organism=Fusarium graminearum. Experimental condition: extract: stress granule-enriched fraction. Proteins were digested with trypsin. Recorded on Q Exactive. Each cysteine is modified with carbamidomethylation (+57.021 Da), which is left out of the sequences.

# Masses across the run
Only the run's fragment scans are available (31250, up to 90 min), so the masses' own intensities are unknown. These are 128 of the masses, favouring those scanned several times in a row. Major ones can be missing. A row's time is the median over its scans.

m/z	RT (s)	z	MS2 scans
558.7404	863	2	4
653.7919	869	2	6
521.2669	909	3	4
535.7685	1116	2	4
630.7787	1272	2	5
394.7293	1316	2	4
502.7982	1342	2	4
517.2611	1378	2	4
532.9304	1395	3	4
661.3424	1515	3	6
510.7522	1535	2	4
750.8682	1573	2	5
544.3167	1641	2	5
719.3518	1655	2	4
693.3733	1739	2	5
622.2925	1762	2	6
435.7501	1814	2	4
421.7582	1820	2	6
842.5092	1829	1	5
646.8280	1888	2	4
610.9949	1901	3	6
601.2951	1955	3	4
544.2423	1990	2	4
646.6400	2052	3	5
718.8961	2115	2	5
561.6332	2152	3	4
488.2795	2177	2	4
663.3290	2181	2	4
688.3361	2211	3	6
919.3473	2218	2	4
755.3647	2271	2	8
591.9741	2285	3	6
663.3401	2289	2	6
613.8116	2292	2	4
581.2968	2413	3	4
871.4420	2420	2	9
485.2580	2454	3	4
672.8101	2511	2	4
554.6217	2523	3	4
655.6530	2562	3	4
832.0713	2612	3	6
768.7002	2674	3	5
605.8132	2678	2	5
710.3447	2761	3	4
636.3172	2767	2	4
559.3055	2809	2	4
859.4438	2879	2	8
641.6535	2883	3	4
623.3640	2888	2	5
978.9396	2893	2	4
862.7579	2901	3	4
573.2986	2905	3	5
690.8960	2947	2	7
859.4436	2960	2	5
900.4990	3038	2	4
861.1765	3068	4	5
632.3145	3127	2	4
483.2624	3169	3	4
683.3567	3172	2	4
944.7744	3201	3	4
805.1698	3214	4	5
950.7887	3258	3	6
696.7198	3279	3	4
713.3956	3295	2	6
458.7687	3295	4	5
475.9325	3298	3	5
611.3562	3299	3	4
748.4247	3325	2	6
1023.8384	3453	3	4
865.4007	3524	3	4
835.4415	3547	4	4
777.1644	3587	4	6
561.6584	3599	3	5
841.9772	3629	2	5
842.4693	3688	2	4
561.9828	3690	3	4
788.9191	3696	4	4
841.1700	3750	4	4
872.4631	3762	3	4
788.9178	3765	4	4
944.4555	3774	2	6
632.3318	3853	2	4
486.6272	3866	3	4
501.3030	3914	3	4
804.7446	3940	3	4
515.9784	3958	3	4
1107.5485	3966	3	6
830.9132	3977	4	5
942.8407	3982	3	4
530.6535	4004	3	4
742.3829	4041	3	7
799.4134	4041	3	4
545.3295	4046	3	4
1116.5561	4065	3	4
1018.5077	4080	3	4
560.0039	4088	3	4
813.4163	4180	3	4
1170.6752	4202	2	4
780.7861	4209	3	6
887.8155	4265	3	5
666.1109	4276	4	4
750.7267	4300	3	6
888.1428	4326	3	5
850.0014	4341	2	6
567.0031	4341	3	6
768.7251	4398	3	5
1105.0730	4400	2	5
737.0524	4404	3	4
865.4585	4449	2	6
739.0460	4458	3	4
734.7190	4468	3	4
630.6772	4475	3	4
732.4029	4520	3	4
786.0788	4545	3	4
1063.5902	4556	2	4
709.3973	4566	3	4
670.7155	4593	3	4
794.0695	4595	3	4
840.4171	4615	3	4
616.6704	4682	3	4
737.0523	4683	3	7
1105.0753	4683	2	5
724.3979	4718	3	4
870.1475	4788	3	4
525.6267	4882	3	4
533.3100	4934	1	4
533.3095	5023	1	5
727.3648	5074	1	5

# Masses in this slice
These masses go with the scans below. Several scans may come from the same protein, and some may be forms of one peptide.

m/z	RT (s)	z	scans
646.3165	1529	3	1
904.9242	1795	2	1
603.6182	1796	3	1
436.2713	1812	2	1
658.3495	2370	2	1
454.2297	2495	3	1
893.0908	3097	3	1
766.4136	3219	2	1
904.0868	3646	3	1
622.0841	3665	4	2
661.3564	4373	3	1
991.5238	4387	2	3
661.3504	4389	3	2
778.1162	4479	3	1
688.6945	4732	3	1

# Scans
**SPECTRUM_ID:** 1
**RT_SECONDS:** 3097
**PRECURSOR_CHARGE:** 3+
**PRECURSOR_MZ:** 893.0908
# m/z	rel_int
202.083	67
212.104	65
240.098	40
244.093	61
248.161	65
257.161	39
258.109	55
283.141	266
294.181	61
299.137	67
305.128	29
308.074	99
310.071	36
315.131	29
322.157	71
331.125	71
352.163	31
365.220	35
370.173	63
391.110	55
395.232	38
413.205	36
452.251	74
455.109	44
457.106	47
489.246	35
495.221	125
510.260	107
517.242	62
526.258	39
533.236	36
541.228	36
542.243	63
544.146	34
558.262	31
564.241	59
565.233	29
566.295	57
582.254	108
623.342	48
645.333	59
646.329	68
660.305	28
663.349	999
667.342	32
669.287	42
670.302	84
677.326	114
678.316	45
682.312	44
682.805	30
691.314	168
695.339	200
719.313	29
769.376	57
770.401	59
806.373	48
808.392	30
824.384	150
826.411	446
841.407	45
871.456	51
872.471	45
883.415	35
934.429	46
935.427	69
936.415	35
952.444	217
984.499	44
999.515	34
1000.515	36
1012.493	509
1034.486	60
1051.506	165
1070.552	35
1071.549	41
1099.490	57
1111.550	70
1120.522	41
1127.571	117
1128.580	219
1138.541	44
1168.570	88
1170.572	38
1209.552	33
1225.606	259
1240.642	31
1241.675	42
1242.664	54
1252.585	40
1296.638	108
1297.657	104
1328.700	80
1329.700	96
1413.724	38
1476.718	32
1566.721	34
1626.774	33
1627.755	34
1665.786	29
Fragment assignments: 294.181 [y2], 365.220 [y3], 452.251 [y4], 566.295 [y5], 663.349 [y6], 826.411 [y7], 1012.493 [y8], 1111.550 [y9], 1168.570 [y10], 1225.606 [y11], 1296.638 [y12], 1626.774 [y15], 283.141 [b3], 495.221 [b5], 582.254 [b6], 695.339 [b7], 824.384 [b8], 952.444 [b9], 1051.506 [b10], 1138.541 [b11], 1252.585 [b12], 1566.721 [b16], 1665.786 [b17], 645.333 [y6-H2O], 646.329 [y6-NH3], 808.392 [y7-H2O], 564.241 [b6-H2O], 565.233 [b6-NH3], 677.326 [b7-H2O], 678.316 [b7-NH3], 806.373 [b8-H2O], 934.429 [b9-H2O], 1034.486 [b10-NH3], 1120.522 [b11-H2O], 667.342 [a7], 202.083 [internal SN], 212.104 [internal NP], 240.098 [internal EQ-H2O], 244.093 [internal NE], 258.109 [internal EQ], 299.137 [internal PNS], 315.131 [internal NEA], 331.125 [internal SNE], 370.173 [internal PNSA], 413.205 [internal PDSI], 517.242 [internal PNSAF], 542.243 [internal PDSIE]
Peptide candidates:
1. PANPDSIEQVSNEAGGVWYPNSAFK: near certain
Protein: Chromosome 4, complete genome (FG06580.1, I1RR68, Gibberella zeae)

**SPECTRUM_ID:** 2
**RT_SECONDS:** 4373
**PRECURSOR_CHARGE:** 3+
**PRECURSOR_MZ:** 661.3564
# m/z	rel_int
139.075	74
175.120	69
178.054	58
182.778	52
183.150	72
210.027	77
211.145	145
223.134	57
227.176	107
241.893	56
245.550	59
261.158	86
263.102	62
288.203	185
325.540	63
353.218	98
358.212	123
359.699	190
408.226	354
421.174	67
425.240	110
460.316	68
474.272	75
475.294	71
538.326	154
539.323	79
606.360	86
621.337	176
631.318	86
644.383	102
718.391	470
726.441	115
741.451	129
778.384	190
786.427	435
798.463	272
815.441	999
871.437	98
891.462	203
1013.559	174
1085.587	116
Fragment assignments: 175.120 [y1], 288.203 [y2], 474.272 [y4], 621.337 [y5], 718.391 [y6], 359.699 [y6^2], 815.441 [y7], 408.226 [y7^2], 421.174 [b3], 631.318 [b5], 778.384 [b6], 891.462 [b7], 183.150 [internal PI-CO], 211.145 [internal PI], 358.212 [internal PIF]
Peptide candidates:
1. YEQPIFIYIPPFGELR: very likely
Protein: Chromosome 4, complete genome (FG06580.1, I1RR68, Gibberella zeae)

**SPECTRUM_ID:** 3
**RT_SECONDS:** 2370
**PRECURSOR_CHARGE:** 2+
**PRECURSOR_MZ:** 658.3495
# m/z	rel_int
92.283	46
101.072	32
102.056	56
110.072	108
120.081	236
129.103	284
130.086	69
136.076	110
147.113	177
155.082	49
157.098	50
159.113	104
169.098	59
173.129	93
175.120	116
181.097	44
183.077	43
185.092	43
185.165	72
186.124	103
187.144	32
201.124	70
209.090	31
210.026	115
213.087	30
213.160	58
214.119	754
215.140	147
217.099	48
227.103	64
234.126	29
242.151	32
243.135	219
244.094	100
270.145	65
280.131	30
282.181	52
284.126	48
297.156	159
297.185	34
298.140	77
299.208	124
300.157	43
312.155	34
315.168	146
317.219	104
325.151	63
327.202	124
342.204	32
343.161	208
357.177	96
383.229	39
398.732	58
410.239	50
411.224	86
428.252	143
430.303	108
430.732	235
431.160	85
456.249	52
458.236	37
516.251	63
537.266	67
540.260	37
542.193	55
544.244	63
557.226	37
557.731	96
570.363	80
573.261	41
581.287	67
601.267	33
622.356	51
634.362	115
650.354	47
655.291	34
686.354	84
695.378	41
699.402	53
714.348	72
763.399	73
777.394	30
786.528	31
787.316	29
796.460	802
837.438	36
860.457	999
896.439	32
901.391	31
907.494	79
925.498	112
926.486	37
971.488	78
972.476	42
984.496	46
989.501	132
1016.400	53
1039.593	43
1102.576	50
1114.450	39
Fragment assignments: 147.113 [y1], 317.219 [y3], 430.303 [y4], 634.362 [y6], 763.399 [y7], 860.457 [y8], 430.732 [y8^2], 989.501 [y9], 1102.576 [y10], 214.119 [b3], 327.202 [b4], 456.249 [b5], 129.103 [y1-H2O], 130.086 [y1-NH3], 299.208 [y3-H2O], 570.363 [y6-CH4SO], 699.402 [y7-CH4SO], 796.460 [y8-CH4SO], 398.732 [y8-CH4SO^2], 925.498 [y9-CH4SO], 971.488 [y9-H2O], 972.476 [y9-NH3], 186.124 [a3], 428.252 [a5], 284.126 [internal PEG], 342.204 [internal VLE], 431.160 [internal PEGM[+15.9949]], 544.244 [internal PEGM[+15.9949]I], 601.267 [internal PEGM[+15.9949]IG], 102.056 [immonium E]
Peptide candidates:
1. GGVLEPEGM[+15.9949]IGIK: near certain
Protein: Chromosome 4, complete genome (FG06580.1, I1RR68, Gibberella zeae)

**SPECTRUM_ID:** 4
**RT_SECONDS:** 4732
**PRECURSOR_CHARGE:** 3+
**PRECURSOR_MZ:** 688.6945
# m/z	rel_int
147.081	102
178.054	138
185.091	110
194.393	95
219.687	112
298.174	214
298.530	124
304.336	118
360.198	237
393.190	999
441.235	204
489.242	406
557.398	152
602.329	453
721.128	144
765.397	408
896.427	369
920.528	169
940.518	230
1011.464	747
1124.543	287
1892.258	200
Fragment assignments: 360.198 [y3], 489.242 [y4], 602.329 [y5], 765.397 [y6], 896.427 [y7], 1011.464 [y8], 1124.543 [y9], 940.518 [b9], 185.091 [b2-H2O], 298.174 [b3-H2O], 441.235 [internal PLTE]
Peptide candidates:
1. TTLAPLTEIIDMYIEGQR: very likely
Protein: Chromosome 4, complete genome (FG06580.1, I1RR68, Gibberella zeae)

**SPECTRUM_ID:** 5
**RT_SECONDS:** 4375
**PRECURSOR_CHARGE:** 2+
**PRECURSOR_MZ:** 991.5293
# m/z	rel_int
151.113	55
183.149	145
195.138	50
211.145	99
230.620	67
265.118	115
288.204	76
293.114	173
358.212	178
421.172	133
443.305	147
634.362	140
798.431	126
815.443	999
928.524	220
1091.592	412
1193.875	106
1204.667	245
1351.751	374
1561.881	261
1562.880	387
The same neutral mass as scan 2, in a different charge state and at about the same time. Shared peaks include that scan's b3, y2 and y7.
Fragment assignments: 288.204 [y2], 815.443 [y7], 928.524 [y8], 1091.592 [y9], 1204.667 [y10], 1351.751 [y11], 1561.881 [y13], 293.114 [b2], 421.172 [b3], 265.118 [a2], 183.149 [internal PI-CO], 211.145 [internal PI], 358.212 [internal PIF], 634.362 [internal PIFIY], 1562.880 [y13+i]
Peptide candidates:
1. YEQPIFIYIPPFGELR: near certain
Protein: Chromosome 4, complete genome (FG06580.1, I1RR68, Gibberella zeae)

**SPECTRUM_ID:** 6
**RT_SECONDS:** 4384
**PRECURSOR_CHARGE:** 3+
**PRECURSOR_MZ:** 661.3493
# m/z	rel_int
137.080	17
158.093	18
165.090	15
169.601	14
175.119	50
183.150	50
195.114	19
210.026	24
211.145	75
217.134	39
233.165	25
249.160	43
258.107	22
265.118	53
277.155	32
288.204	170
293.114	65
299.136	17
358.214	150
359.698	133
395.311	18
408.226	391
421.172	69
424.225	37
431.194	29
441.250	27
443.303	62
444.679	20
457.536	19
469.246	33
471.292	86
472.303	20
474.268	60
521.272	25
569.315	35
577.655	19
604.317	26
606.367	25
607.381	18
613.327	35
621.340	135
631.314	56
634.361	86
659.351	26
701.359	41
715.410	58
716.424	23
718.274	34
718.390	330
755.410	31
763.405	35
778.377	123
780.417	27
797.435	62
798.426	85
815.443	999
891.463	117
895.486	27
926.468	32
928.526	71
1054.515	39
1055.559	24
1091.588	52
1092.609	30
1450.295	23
The same neutral mass as scan 5, in a different charge state and at about the same time. The peaks in common include that scan's b2, b3, y2, y7, y8 and y9.
Fragment assignments: 175.119 [y1], 288.204 [y2], 474.268 [y4], 621.340 [y5], 718.390 [y6], 359.698 [y6^2], 815.443 [y7], 408.226 [y7^2], 928.526 [y8], 1091.588 [y9], 293.114 [b2], 421.172 [b3], 631.314 [b5], 778.377 [b6], 891.463 [b7], 1054.515 [b8], 158.093 [y1-NH3], 604.317 [y5-NH3], 701.359 [y6-NH3], 797.435 [y7-H2O], 798.426 [y7-NH3], 265.118 [a2], 183.150 [internal PI-CO], 195.114 [internal PP], 211.145 [internal PI], 249.160 [internal IY-CO], 258.107 [internal EQ], 277.155 [internal IY], 358.214 [internal PIF], 424.225 [internal FIY], 431.194 [internal PFGE], 634.361 [internal PIFIY]
Peptide candidates:
1. YEQPIFIYIPPFGELR: near certain
Protein: Chromosome 4, complete genome (FG06580.1, I1RR68, Gibberella zeae)

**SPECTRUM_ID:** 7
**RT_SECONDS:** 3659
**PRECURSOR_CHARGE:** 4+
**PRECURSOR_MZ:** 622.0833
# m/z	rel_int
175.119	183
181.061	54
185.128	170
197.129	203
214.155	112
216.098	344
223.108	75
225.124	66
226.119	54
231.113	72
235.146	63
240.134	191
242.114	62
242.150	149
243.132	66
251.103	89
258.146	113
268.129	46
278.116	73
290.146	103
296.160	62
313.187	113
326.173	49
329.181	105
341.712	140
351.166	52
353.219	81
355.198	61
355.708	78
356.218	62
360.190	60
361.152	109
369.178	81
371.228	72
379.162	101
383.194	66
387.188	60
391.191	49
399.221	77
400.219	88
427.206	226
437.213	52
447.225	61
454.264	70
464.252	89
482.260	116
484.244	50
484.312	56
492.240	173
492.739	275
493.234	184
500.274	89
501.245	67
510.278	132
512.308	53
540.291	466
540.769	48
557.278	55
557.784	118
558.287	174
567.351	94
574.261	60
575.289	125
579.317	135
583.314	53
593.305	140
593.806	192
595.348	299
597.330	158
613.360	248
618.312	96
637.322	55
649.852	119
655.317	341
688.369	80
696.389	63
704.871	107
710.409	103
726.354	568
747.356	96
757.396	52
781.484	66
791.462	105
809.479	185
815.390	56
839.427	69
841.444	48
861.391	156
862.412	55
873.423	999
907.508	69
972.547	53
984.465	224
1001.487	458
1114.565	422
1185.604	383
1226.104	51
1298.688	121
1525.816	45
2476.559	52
Fragment assignments: 175.119 [y1], 290.146 [y2], 427.206 [y3], 540.291 [y4], 655.317 [y5], 726.354 [y6], 873.423 [y7], 437.213 [y7^2], 1001.487 [y8], 501.245 [y8^2], 1114.565 [y9], 557.784 [y9^2], 1185.604 [y10], 593.305 [y10^2], 1298.688 [y11], 649.852 [y11^2], 757.396 [y13^2], 258.146 [b2], 387.188 [b3], 500.274 [b4], 613.360 [b5], 710.409 [b6], 355.708 [b6^2], 809.479 [b7], 972.547 [b8], 492.240 [y8-H2O^2], 704.871 [y12-H2O^2], 240.134 [b2-H2O], 369.178 [b3-H2O], 482.260 [b4-H2O], 595.348 [b5-H2O], 791.462 [b7-H2O], 781.484 [a7], 185.128 [internal IA], 197.129 [internal PV], 214.155 [internal QI-CO], 216.098 [internal SQ], 223.108 [internal YS-CO], 225.124 [internal EL-H2O], 242.150 [internal QI], 243.132 [internal EL], 251.103 [internal YS], 313.187 [internal QIA], 329.181 [internal SQI], 353.219 [internal KEL-H2O], 356.218 [internal ELL], 360.190 [internal PVY], 361.152 [internal YSQ-H2O], 371.228 [internal KEL], 379.162 [internal YSQ], 400.219 [internal SQIA], 447.225 [internal PVYS], 484.312 [internal KELL], 688.369 [internal PVYSQI], 593.806 [y10^2+i]
Peptide candidates:
1. EKELLPVYSQIALQFADLHDR: near certain
Protein: Chromosome 4, complete genome (FG06580.1, I1RR68, Gibberella zeae)

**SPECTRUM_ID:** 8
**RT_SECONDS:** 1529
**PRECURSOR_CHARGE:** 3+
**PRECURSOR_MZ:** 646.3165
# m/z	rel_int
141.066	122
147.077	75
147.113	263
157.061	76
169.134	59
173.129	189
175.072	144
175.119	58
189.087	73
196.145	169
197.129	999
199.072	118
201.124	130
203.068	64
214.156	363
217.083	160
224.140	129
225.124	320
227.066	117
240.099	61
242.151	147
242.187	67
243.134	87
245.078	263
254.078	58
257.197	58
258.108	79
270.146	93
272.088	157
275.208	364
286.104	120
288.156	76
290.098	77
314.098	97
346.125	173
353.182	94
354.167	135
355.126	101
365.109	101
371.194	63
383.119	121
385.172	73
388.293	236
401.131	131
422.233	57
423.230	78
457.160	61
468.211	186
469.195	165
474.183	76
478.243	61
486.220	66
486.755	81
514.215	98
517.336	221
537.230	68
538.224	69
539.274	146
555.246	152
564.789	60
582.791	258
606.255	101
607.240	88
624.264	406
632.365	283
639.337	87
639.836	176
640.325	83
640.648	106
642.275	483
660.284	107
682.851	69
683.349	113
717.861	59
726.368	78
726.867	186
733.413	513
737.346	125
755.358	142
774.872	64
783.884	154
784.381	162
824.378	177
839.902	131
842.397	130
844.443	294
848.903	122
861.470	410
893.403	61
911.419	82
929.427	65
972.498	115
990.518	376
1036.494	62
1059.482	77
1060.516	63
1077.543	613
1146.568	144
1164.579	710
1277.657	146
Fragment assignments: 147.113 [y1], 275.208 [y2], 388.293 [y3], 517.336 [y4], 632.365 [y5], 733.413 [y6], 861.470 [y7], 990.518 [y8], 1077.543 [y9], 539.274 [y9^2], 1164.579 [y10], 582.791 [y10^2], 1277.657 [y11], 639.337 [y11^2], 682.851 [y12^2], 726.368 [y13^2], 783.884 [y14^2], 242.151 [b2], 371.194 [b3], 486.220 [b4], 660.284 [b6], 257.197 [y2-H2O], 844.443 [y7-NH3], 422.233 [y7-H2O^2], 972.498 [y8-H2O], 486.755 [y8-H2O^2], 1060.516 [y9-NH3], 1146.568 [y10-H2O], 774.872 [y14-H2O^2], 224.140 [b2-H2O], 225.124 [b2-NH3], 353.182 [b3-H2O], 354.167 [b3-NH3], 468.211 [b4-H2O], 469.195 [b4-NH3], 555.246 [b5-H2O], 642.275 [b6-H2O], 755.358 [b7-H2O], 842.397 [b8-H2O], 929.427 [b9-H2O], 214.156 [a2], 640.648 [p-NH3^3], 147.077 [internal SS-CO], 157.061 [internal SS-H2O], 173.129 [internal SL-CO], 175.072 [internal SS], 189.087 [internal SE-CO], 199.072 [internal SE-H2O], 201.124 [internal SL], 203.068 [internal DS], 217.083 [internal SE], 227.066 [internal ED-H2O], 240.099 [internal EQ-H2O], 242.187 [internal IK], 243.134 [internal LE], 245.078 [internal ED], 258.108 [internal EQ], 270.146 [internal SSL-H2O], 272.088 [internal DSS-H2O], 288.156 [internal SSL], 290.098 [internal DSS], 346.125 [internal TDE], 474.183 [internal EQTD], 683.349 [y12^2+i], 784.381 [y14^2+i]
Peptide candidates:
1. QLEDSSLSSEQTDEIKK: near certain
Protein: Chromosome 4, complete genome (FG06580.1, I1RR68, Gibberella zeae)

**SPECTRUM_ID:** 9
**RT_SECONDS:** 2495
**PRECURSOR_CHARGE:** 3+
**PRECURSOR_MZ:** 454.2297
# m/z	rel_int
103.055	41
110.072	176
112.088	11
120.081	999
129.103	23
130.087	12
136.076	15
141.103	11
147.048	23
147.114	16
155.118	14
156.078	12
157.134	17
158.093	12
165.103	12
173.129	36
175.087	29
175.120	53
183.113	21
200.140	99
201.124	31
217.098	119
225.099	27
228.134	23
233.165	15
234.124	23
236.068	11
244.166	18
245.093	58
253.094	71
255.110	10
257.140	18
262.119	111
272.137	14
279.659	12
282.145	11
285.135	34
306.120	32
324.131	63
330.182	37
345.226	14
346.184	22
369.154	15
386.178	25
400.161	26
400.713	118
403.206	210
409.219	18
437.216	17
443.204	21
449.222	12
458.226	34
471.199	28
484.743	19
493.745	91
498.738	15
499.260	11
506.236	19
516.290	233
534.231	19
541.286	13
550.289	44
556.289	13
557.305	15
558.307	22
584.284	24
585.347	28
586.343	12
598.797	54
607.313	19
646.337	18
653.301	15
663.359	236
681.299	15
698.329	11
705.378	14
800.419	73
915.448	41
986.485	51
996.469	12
Fragment assignments: 175.120 [y1], 346.184 [y3], 403.206 [y4], 516.290 [y5], 663.359 [y6], 800.419 [y7], 400.713 [y7^2], 915.448 [y8], 458.226 [y8^2], 986.485 [y9], 493.745 [y9^2], 550.289 [y10^2], 607.313 [y11^2], 262.119 [b2], 698.329 [b6], 158.093 [y1-NH3], 272.137 [y2-NH3], 386.178 [y4-NH3], 499.260 [y5-NH3], 646.337 [y6-NH3], 449.222 [y8-H2O^2], 484.743 [y9-H2O^2], 541.286 [y10-H2O^2], 598.797 [y11-NH3^2], 245.093 [b2-NH3], 681.299 [b6-NH3], 234.124 [a2], 200.140 [internal NI-CO], 225.099 [internal DH-CO], 228.134 [internal NI], 253.094 [internal DH], 257.140 [internal HF-CO], 285.135 [internal HF], 324.131 [internal ADH], 400.161 [internal DHF], 437.216 [internal IADH], 471.199 [internal ADHF], 110.072 [immonium H], 112.088 [immonium R-NH3], 120.081 [immonium F]
Peptide candidates:
1. FNIADHFIGGNR: near certain
Protein: Chromosome 4, complete genome (FG06580.1, I1RR68, Gibberella zeae)

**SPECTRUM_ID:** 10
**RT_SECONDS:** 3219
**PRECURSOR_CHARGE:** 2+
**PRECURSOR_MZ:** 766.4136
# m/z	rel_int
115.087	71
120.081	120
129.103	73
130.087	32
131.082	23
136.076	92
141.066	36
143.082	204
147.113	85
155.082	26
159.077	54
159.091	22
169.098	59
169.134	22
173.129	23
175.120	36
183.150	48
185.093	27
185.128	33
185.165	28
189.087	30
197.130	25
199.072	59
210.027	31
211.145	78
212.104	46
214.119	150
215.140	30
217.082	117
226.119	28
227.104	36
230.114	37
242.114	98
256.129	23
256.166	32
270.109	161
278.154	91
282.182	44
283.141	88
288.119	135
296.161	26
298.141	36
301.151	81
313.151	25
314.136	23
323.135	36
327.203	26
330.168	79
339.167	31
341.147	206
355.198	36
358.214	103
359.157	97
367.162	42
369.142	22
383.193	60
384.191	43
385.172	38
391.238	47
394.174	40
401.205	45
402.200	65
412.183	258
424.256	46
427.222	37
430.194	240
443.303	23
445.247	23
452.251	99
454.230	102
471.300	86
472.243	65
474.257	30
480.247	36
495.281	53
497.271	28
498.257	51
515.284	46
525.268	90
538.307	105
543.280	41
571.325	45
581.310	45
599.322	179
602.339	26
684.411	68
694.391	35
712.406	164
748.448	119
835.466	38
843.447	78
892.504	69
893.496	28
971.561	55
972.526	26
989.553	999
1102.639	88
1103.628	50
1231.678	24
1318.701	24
Fragment assignments: 147.113 [y1], 278.154 [y2], 391.238 [y3], 538.307 [y4], 748.448 [y6], 892.504 [y8], 989.553 [y9], 495.281 [y9^2], 1102.639 [y10], 1231.678 [y11], 1318.701 [y12], 143.082 [b2], 214.119 [b3], 301.151 [b4], 430.194 [b5], 543.280 [b6], 129.103 [y1-H2O], 130.087 [y1-NH3], 972.526 [y9-NH3], 283.141 [b4-H2O], 412.183 [b5-H2O], 525.268 [b6-H2O], 115.087 [a2], 402.200 [a5], 515.284 [a6], 131.082 [internal AS-CO], 141.066 [internal AS-H2O], 155.082 [internal PG], 159.077 [internal AS], 183.150 [internal IP-CO], 185.093 [internal SP], 189.087 [internal SE-CO], 199.072 [internal SE-H2O], 211.145 [internal IP], 212.104 [internal AAS-H2O], 217.082 [internal SE], 230.114 [internal AAS], 242.114 [internal PGS], 270.109 [internal ASE-H2O], 288.119 [internal ASE], 330.168 [internal SEI], 339.167 [internal PGSP], 355.198 [internal IPGS], 358.214 [internal PIF], 359.157 [internal AASE], 401.205 [internal ASEI], 427.222 [internal SEIP], 445.247 [internal SPIF], 452.251 [internal PGSPI], 471.300 [internal PIFI], 599.322 [internal PGSPIF], 602.339 [internal PIFIM], 120.081 [immonium F]
Peptide candidates:
1. AAASEIPGSPIFIMK: near certain
Protein: Chromosome 4, complete genome (FG06580.1, I1RR68, Gibberella zeae)

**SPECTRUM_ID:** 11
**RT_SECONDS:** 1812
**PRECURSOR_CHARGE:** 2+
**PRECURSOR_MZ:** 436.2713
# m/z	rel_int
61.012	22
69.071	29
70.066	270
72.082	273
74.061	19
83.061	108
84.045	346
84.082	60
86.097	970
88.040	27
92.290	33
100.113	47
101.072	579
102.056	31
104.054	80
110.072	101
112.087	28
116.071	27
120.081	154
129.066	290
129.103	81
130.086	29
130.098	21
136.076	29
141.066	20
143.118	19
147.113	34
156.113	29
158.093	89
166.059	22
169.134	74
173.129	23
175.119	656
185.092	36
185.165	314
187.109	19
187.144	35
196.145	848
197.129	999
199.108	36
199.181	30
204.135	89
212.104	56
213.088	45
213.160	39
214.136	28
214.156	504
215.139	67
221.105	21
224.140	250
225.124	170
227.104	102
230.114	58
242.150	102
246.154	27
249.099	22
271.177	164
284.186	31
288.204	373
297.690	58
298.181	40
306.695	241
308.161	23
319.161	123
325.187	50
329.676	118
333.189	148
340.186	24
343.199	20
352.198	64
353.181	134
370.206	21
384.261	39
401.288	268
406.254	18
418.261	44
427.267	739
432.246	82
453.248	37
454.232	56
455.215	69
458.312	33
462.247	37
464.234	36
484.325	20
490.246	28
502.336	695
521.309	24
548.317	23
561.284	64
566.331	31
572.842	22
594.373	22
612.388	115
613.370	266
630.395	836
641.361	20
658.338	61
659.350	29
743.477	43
Fragment assignments: 175.119 [y1], 288.204 [y2], 401.288 [y3], 502.336 [y4], 630.395 [y5], 743.477 [y6], 242.150 [b2], 370.206 [b3], 158.093 [y1-NH3], 271.177 [y2-NH3], 384.261 [y3-NH3], 484.325 [y4-H2O], 612.388 [y5-H2O], 613.370 [y5-NH3], 306.695 [y5-H2O^2], 224.140 [b2-H2O], 225.124 [b2-NH3], 352.198 [b3-H2O], 353.181 [b3-NH3], 453.248 [b4-H2O], 454.232 [b4-NH3], 566.331 [b5-H2O], 101.072 [a1], 214.156 [a2], 427.267 [p-H2O^2], 187.144 [internal TI-CO], 197.129 [internal TI-H2O], 212.104 [internal QT-H2O], 215.139 [internal TI], 230.114 [internal QT], 325.187 [internal IQT-H2O], 343.199 [internal IQT], 74.061 [immonium T], 84.045 [immonium Q-NH3], 86.097 [immonium L/I], 112.087 [immonium R-NH3]
Peptide candidates:
1. QIQTIIR: near certain
Protein: Chromosome 4, complete genome (FG06580.1, I1RR68, Gibberella zeae)

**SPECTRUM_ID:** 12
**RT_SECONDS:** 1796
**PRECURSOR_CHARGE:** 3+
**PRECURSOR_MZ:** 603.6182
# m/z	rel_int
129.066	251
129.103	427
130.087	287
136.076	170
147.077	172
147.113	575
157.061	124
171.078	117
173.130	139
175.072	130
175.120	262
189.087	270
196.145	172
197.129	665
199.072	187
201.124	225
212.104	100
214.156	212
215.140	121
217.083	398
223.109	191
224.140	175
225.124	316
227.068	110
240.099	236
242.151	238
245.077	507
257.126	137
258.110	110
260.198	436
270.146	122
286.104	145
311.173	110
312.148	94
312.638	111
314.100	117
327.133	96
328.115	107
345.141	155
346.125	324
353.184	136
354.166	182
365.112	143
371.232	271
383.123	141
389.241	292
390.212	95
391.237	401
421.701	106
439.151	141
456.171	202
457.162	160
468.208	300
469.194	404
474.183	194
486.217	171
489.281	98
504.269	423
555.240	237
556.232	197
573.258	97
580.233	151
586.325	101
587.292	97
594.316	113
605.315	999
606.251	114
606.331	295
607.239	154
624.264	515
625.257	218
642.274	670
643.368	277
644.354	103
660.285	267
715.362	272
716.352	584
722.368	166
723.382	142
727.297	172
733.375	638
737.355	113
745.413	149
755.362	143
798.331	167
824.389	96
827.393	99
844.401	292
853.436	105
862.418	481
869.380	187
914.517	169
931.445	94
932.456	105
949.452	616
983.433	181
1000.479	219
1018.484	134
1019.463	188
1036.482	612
Against scan 8, the neutral mass is about 128.09 Da lighter. Recurring here: that scan's b2, b4, b6 and y1. Moved by the same mass: scan 8's y3 to 260.198 (y2 here), y4 to 389.241 (y3 here), y5 to 504.269 (y4 here), y6 to 605.315 (y5 here), y7 to 733.375 (y6 here).
Fragment assignments: 147.113 [y1], 260.198 [y2], 389.241 [y3], 504.269 [y4], 605.315 [y5], 733.375 [y6], 862.418 [y7], 949.452 [y8], 1036.482 [y9], 242.151 [b2], 486.217 [b4], 573.258 [b5], 660.285 [b6], 129.103 [y1-H2O], 130.087 [y1-NH3], 371.232 [y3-H2O], 715.362 [y6-H2O], 716.352 [y6-NH3], 844.401 [y7-H2O], 931.445 [y8-H2O], 1019.463 [y9-NH3], 224.140 [b2-H2O], 225.124 [b2-NH3], 353.184 [b3-H2O], 354.166 [b3-NH3], 468.208 [b4-H2O], 469.194 [b4-NH3], 555.240 [b5-H2O], 556.232 [b5-NH3], 642.274 [b6-H2O], 755.362 [b7-H2O], 214.156 [a2], 147.077 [internal SS-CO], 157.061 [internal SS-H2O], 173.130 [internal SL-CO], 175.072 [internal SS], 189.087 [internal SE-CO], 199.072 [internal SE-H2O], 201.124 [internal SL], 217.083 [internal SE], 227.068 [internal ED-H2O], 240.099 [internal EQ-H2O], 245.077 [internal ED], 258.110 [internal EQ], 327.133 [internal SEQ-H2O], 328.115 [internal TDE-H2O], 345.141 [internal SEQ], 346.125 [internal TDE], 474.183 [internal EQTD], 932.456 [y8-H2O+i]
Peptide candidates:
1. QLEDSSLSSEQTDEIK: near certain
Protein: Chromosome 4, complete genome (FG06580.1, I1RR68, Gibberella zeae)

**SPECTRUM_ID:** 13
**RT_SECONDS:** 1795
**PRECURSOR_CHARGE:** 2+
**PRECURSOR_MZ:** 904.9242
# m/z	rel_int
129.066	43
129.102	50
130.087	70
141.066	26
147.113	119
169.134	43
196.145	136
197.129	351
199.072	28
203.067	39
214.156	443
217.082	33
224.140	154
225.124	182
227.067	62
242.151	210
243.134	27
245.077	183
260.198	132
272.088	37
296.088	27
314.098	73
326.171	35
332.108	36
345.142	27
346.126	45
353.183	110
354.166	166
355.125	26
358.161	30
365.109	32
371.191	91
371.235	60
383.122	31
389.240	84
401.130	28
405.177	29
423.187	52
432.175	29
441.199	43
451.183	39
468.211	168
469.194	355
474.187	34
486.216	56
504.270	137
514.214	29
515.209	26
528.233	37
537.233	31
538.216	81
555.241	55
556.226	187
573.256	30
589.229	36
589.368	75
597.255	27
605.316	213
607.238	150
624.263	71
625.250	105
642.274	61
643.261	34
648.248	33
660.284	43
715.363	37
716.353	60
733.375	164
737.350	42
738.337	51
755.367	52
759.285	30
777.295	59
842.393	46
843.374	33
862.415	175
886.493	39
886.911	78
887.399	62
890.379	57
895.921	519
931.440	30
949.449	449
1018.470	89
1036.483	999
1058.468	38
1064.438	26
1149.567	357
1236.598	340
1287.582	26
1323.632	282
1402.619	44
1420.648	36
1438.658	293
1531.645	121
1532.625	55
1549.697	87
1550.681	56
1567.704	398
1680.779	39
Same neutral mass as scan 12, at another charge and at about the same time. Recurring here: that scan's y2, y3, y4, y5, y6, y7, y8 and y9.
Fragment assignments: 147.113 [y1], 260.198 [y2], 389.240 [y3], 504.270 [y4], 605.316 [y5], 733.375 [y6], 862.415 [y7], 949.449 [y8], 1036.483 [y9], 1149.567 [y10], 1236.598 [y11], 1323.632 [y12], 1438.658 [y13], 1567.704 [y14], 1680.779 [y15], 242.151 [b2], 371.191 [b3], 486.216 [b4], 573.256 [b5], 660.284 [b6], 129.102 [y1-H2O], 130.087 [y1-NH3], 715.363 [y6-H2O], 716.353 [y6-NH3], 931.440 [y8-H2O], 1018.470 [y9-H2O], 1420.648 [y13-H2O], 1549.697 [y14-H2O], 1550.681 [y14-NH3], 224.140 [b2-H2O], 225.124 [b2-NH3], 353.183 [b3-H2O], 354.166 [b3-NH3], 468.211 [b4-H2O], 469.194 [b4-NH3], 555.241 [b5-H2O], 556.226 [b5-NH3], 642.274 [b6-H2O], 643.261 [b6-NH3], 842.393 [b8-H2O], 843.374 [b8-NH3], 1058.468 [b10-H2O], 1287.582 [b12-H2O], 1531.645 [b14-H2O], 1532.625 [b14-NH3], 214.156 [a2], 895.921 [p-H2O^2], 199.072 [internal SE-H2O], 203.067 [internal DS], 217.082 [internal SE], 227.067 [internal ED-H2O], 243.134 [internal LE], 245.077 [internal ED], 314.098 [internal EDS-H2O], 332.108 [internal EDS], 345.142 [internal SEQ], 346.126 [internal TDE], 358.161 [internal LED], 432.175 [internal SSEQ], 474.187 [internal EQTD]
Peptide candidates:
1. QLEDSSLSSEQTDEIK: near certain
Protein: Chromosome 4, complete genome (FG06580.1, I1RR68, Gibberella zeae)

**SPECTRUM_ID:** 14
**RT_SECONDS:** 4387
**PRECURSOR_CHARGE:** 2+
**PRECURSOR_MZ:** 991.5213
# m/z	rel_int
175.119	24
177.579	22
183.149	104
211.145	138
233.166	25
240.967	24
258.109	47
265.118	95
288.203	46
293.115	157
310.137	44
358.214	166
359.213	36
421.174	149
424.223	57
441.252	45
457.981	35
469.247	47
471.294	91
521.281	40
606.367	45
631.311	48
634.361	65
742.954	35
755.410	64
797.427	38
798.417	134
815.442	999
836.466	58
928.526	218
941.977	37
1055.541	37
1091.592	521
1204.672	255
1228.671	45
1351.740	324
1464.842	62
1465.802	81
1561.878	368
The same neutral mass as scan 6, at another charge and at about the same time. The peaks in common include that scan's b2, b3, b5, y1, y2, y7, y8 and y9.
Fragment assignments: 175.119 [y1], 288.203 [y2], 815.442 [y7], 928.526 [y8], 1091.592 [y9], 1204.672 [y10], 1351.740 [y11], 1561.878 [y13], 293.115 [b2], 421.174 [b3], 631.311 [b5], 797.427 [y7-H2O], 798.417 [y7-NH3], 836.466 [y14-H2O^2], 265.118 [a2], 183.149 [internal PI-CO], 211.145 [internal PI], 258.109 [internal EQ], 358.214 [internal PIF], 424.223 [internal FIY], 471.294 [internal PIFI], 634.361 [internal PIFIY]
Peptide candidates:
1. YEQPIFIYIPPFGELR: near certain
Protein: Chromosome 4, complete genome (FG06580.1, I1RR68, Gibberella zeae)

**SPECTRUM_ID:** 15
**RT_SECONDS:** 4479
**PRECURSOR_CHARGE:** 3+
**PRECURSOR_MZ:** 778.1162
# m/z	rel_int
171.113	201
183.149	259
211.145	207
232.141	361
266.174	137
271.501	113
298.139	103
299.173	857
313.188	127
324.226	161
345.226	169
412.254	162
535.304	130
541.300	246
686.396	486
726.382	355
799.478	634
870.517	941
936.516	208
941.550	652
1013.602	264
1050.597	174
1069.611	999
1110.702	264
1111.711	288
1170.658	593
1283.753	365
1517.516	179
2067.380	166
Fragment assignments: 232.141 [y2], 345.226 [y3], 686.396 [y6], 799.478 [y7], 870.517 [y8], 941.550 [y9], 1069.611 [y11], 535.304 [y11^2], 1170.658 [y12], 1283.753 [y13], 171.113 [b2], 299.173 [b3], 412.254 [b4], 541.300 [b5], 726.382 [b7], 936.516 [b9], 183.149 [internal PI-CO], 211.145 [internal PI], 324.226 [internal PII]
Peptide candidates:
1. AVQIEGQPIILTGAAALNNLLGR: near certain
Protein: Chromosome 4, complete genome (FG06580.1, I1RR68, Gibberella zeae)

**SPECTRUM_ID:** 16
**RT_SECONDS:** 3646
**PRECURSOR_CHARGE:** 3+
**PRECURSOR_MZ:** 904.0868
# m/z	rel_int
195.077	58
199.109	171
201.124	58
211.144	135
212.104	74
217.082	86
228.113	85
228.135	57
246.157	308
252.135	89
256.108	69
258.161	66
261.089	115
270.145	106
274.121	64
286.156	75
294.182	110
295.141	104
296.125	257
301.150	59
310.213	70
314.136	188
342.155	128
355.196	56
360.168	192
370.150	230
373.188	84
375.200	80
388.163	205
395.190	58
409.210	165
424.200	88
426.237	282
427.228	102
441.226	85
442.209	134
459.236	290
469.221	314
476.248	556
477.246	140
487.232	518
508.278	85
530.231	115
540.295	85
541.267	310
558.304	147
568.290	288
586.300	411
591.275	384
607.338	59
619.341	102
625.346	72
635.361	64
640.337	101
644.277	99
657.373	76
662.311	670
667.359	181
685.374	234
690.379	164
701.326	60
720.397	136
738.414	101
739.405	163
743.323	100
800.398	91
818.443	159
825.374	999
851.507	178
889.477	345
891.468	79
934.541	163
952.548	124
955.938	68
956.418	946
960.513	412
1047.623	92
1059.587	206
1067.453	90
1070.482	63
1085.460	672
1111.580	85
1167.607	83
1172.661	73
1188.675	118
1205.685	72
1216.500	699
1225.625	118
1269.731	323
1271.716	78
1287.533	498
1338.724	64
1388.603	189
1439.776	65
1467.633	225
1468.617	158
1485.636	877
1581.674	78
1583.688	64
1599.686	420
Fragment assignments: 246.157 [y2], 375.200 [y3], 476.248 [y4], 591.275 [y5], 662.311 [y6], 825.374 [y7], 956.418 [y8], 1085.460 [y9], 1216.500 [y10], 1287.533 [y11], 644.277 [y11^2], 1485.636 [y13], 743.323 [y13^2], 1599.686 [y14], 955.938 [y17^2], 388.163 [b4], 487.232 [b5], 586.300 [b6], 685.374 [b7], 800.398 [b8], 1111.580 [b11], 1225.625 [b12], 1067.453 [y9-H2O], 1467.633 [y13-H2O], 1468.617 [y13-NH3], 1581.674 [y14-H2O], 370.150 [b4-H2O], 469.221 [b5-H2O], 568.290 [b6-H2O], 667.359 [b7-H2O], 360.168 [a4], 459.236 [a5], 558.304 [a6], 657.373 [a7], 199.109 [internal PT], 212.104 [internal NP], 217.082 [internal DT], 228.135 [internal IN], 252.135 [internal PTA-H2O], 256.108 [internal SW-H2O], 258.161 [internal WV-CO], 261.089 [internal ME], 270.145 [internal PTA], 274.121 [internal SW], 286.156 [internal WV], 296.125 [internal DPT-H2O], 314.136 [internal DPT], 373.188 [internal SWV], 426.237 [internal PTIN], 530.231 [internal PTAME]
Peptide candidates:
1. GGSWVVVDPTINPTAMEMYADTEAR: near certain
Protein: Chromosome 4, complete genome (FG06580.1, I1RR68, Gibberella zeae)

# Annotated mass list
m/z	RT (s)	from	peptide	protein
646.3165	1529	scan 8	QLEDSSLSSEQTDEIKK	Chromosome 4, complete genome (I1RR68)
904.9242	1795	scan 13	QLEDSSLSSEQTDEIK	Chromosome 4, complete genome (I1RR68)
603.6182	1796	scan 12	QLEDSSLSSEQTDEIK	Chromosome 4, complete genome (I1RR68)
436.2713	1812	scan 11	QIQTIIR	Chromosome 4, complete genome (I1RR68)
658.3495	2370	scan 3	GGVLEPEGM[+15.9949]IGIK	Chromosome 4, complete genome (I1RR68)
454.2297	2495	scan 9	FNIADHFIGGNR	Chromosome 4, complete genome (I1RR68)
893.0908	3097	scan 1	PANPDSIEQVSNEAGGVWYPNSAFK	Chromosome 4, complete genome (I1RR68)
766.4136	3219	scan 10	AAASEIPGSPIFIMK	Chromosome 4, complete genome (I1RR68)
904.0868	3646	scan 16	GGSWVVVDPTINPTAMEMYADTEAR	Chromosome 4, complete genome (I1RR68)
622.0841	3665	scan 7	EKELLPVYSQIALQFADLHDR	Chromosome 4, complete genome (I1RR68)
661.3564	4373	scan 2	YEQPIFIYIPPFGELR	Chromosome 4, complete genome (I1RR68)
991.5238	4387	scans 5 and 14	YEQPIFIYIPPFGELR	Chromosome 4, complete genome (I1RR68)
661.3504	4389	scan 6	YEQPIFIYIPPFGELR	Chromosome 4, complete genome (I1RR68)
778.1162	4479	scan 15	AVQIEGQPIILTGAAALNNLLGR	Chromosome 4, complete genome (I1RR68)
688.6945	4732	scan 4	TTLAPLTEIIDMYIEGQR	Chromosome 4, complete genome (I1RR68)

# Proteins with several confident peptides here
- Scans 1, 2, 3, 4, 5, 6, 7, 8, 9, 10, 11, 12, 13, 14, 15 and 16: 12 peptides of Chromosome 4, complete genome (FG06580.1, I1RR68, Gibberella zeae). These scans cover residues 30-41, 280-294, 906-923, 1782-1804, 1943-1967, 2017-2070, 2076-2082, 2093-2109 and 2115-2135 of its 2281 residues.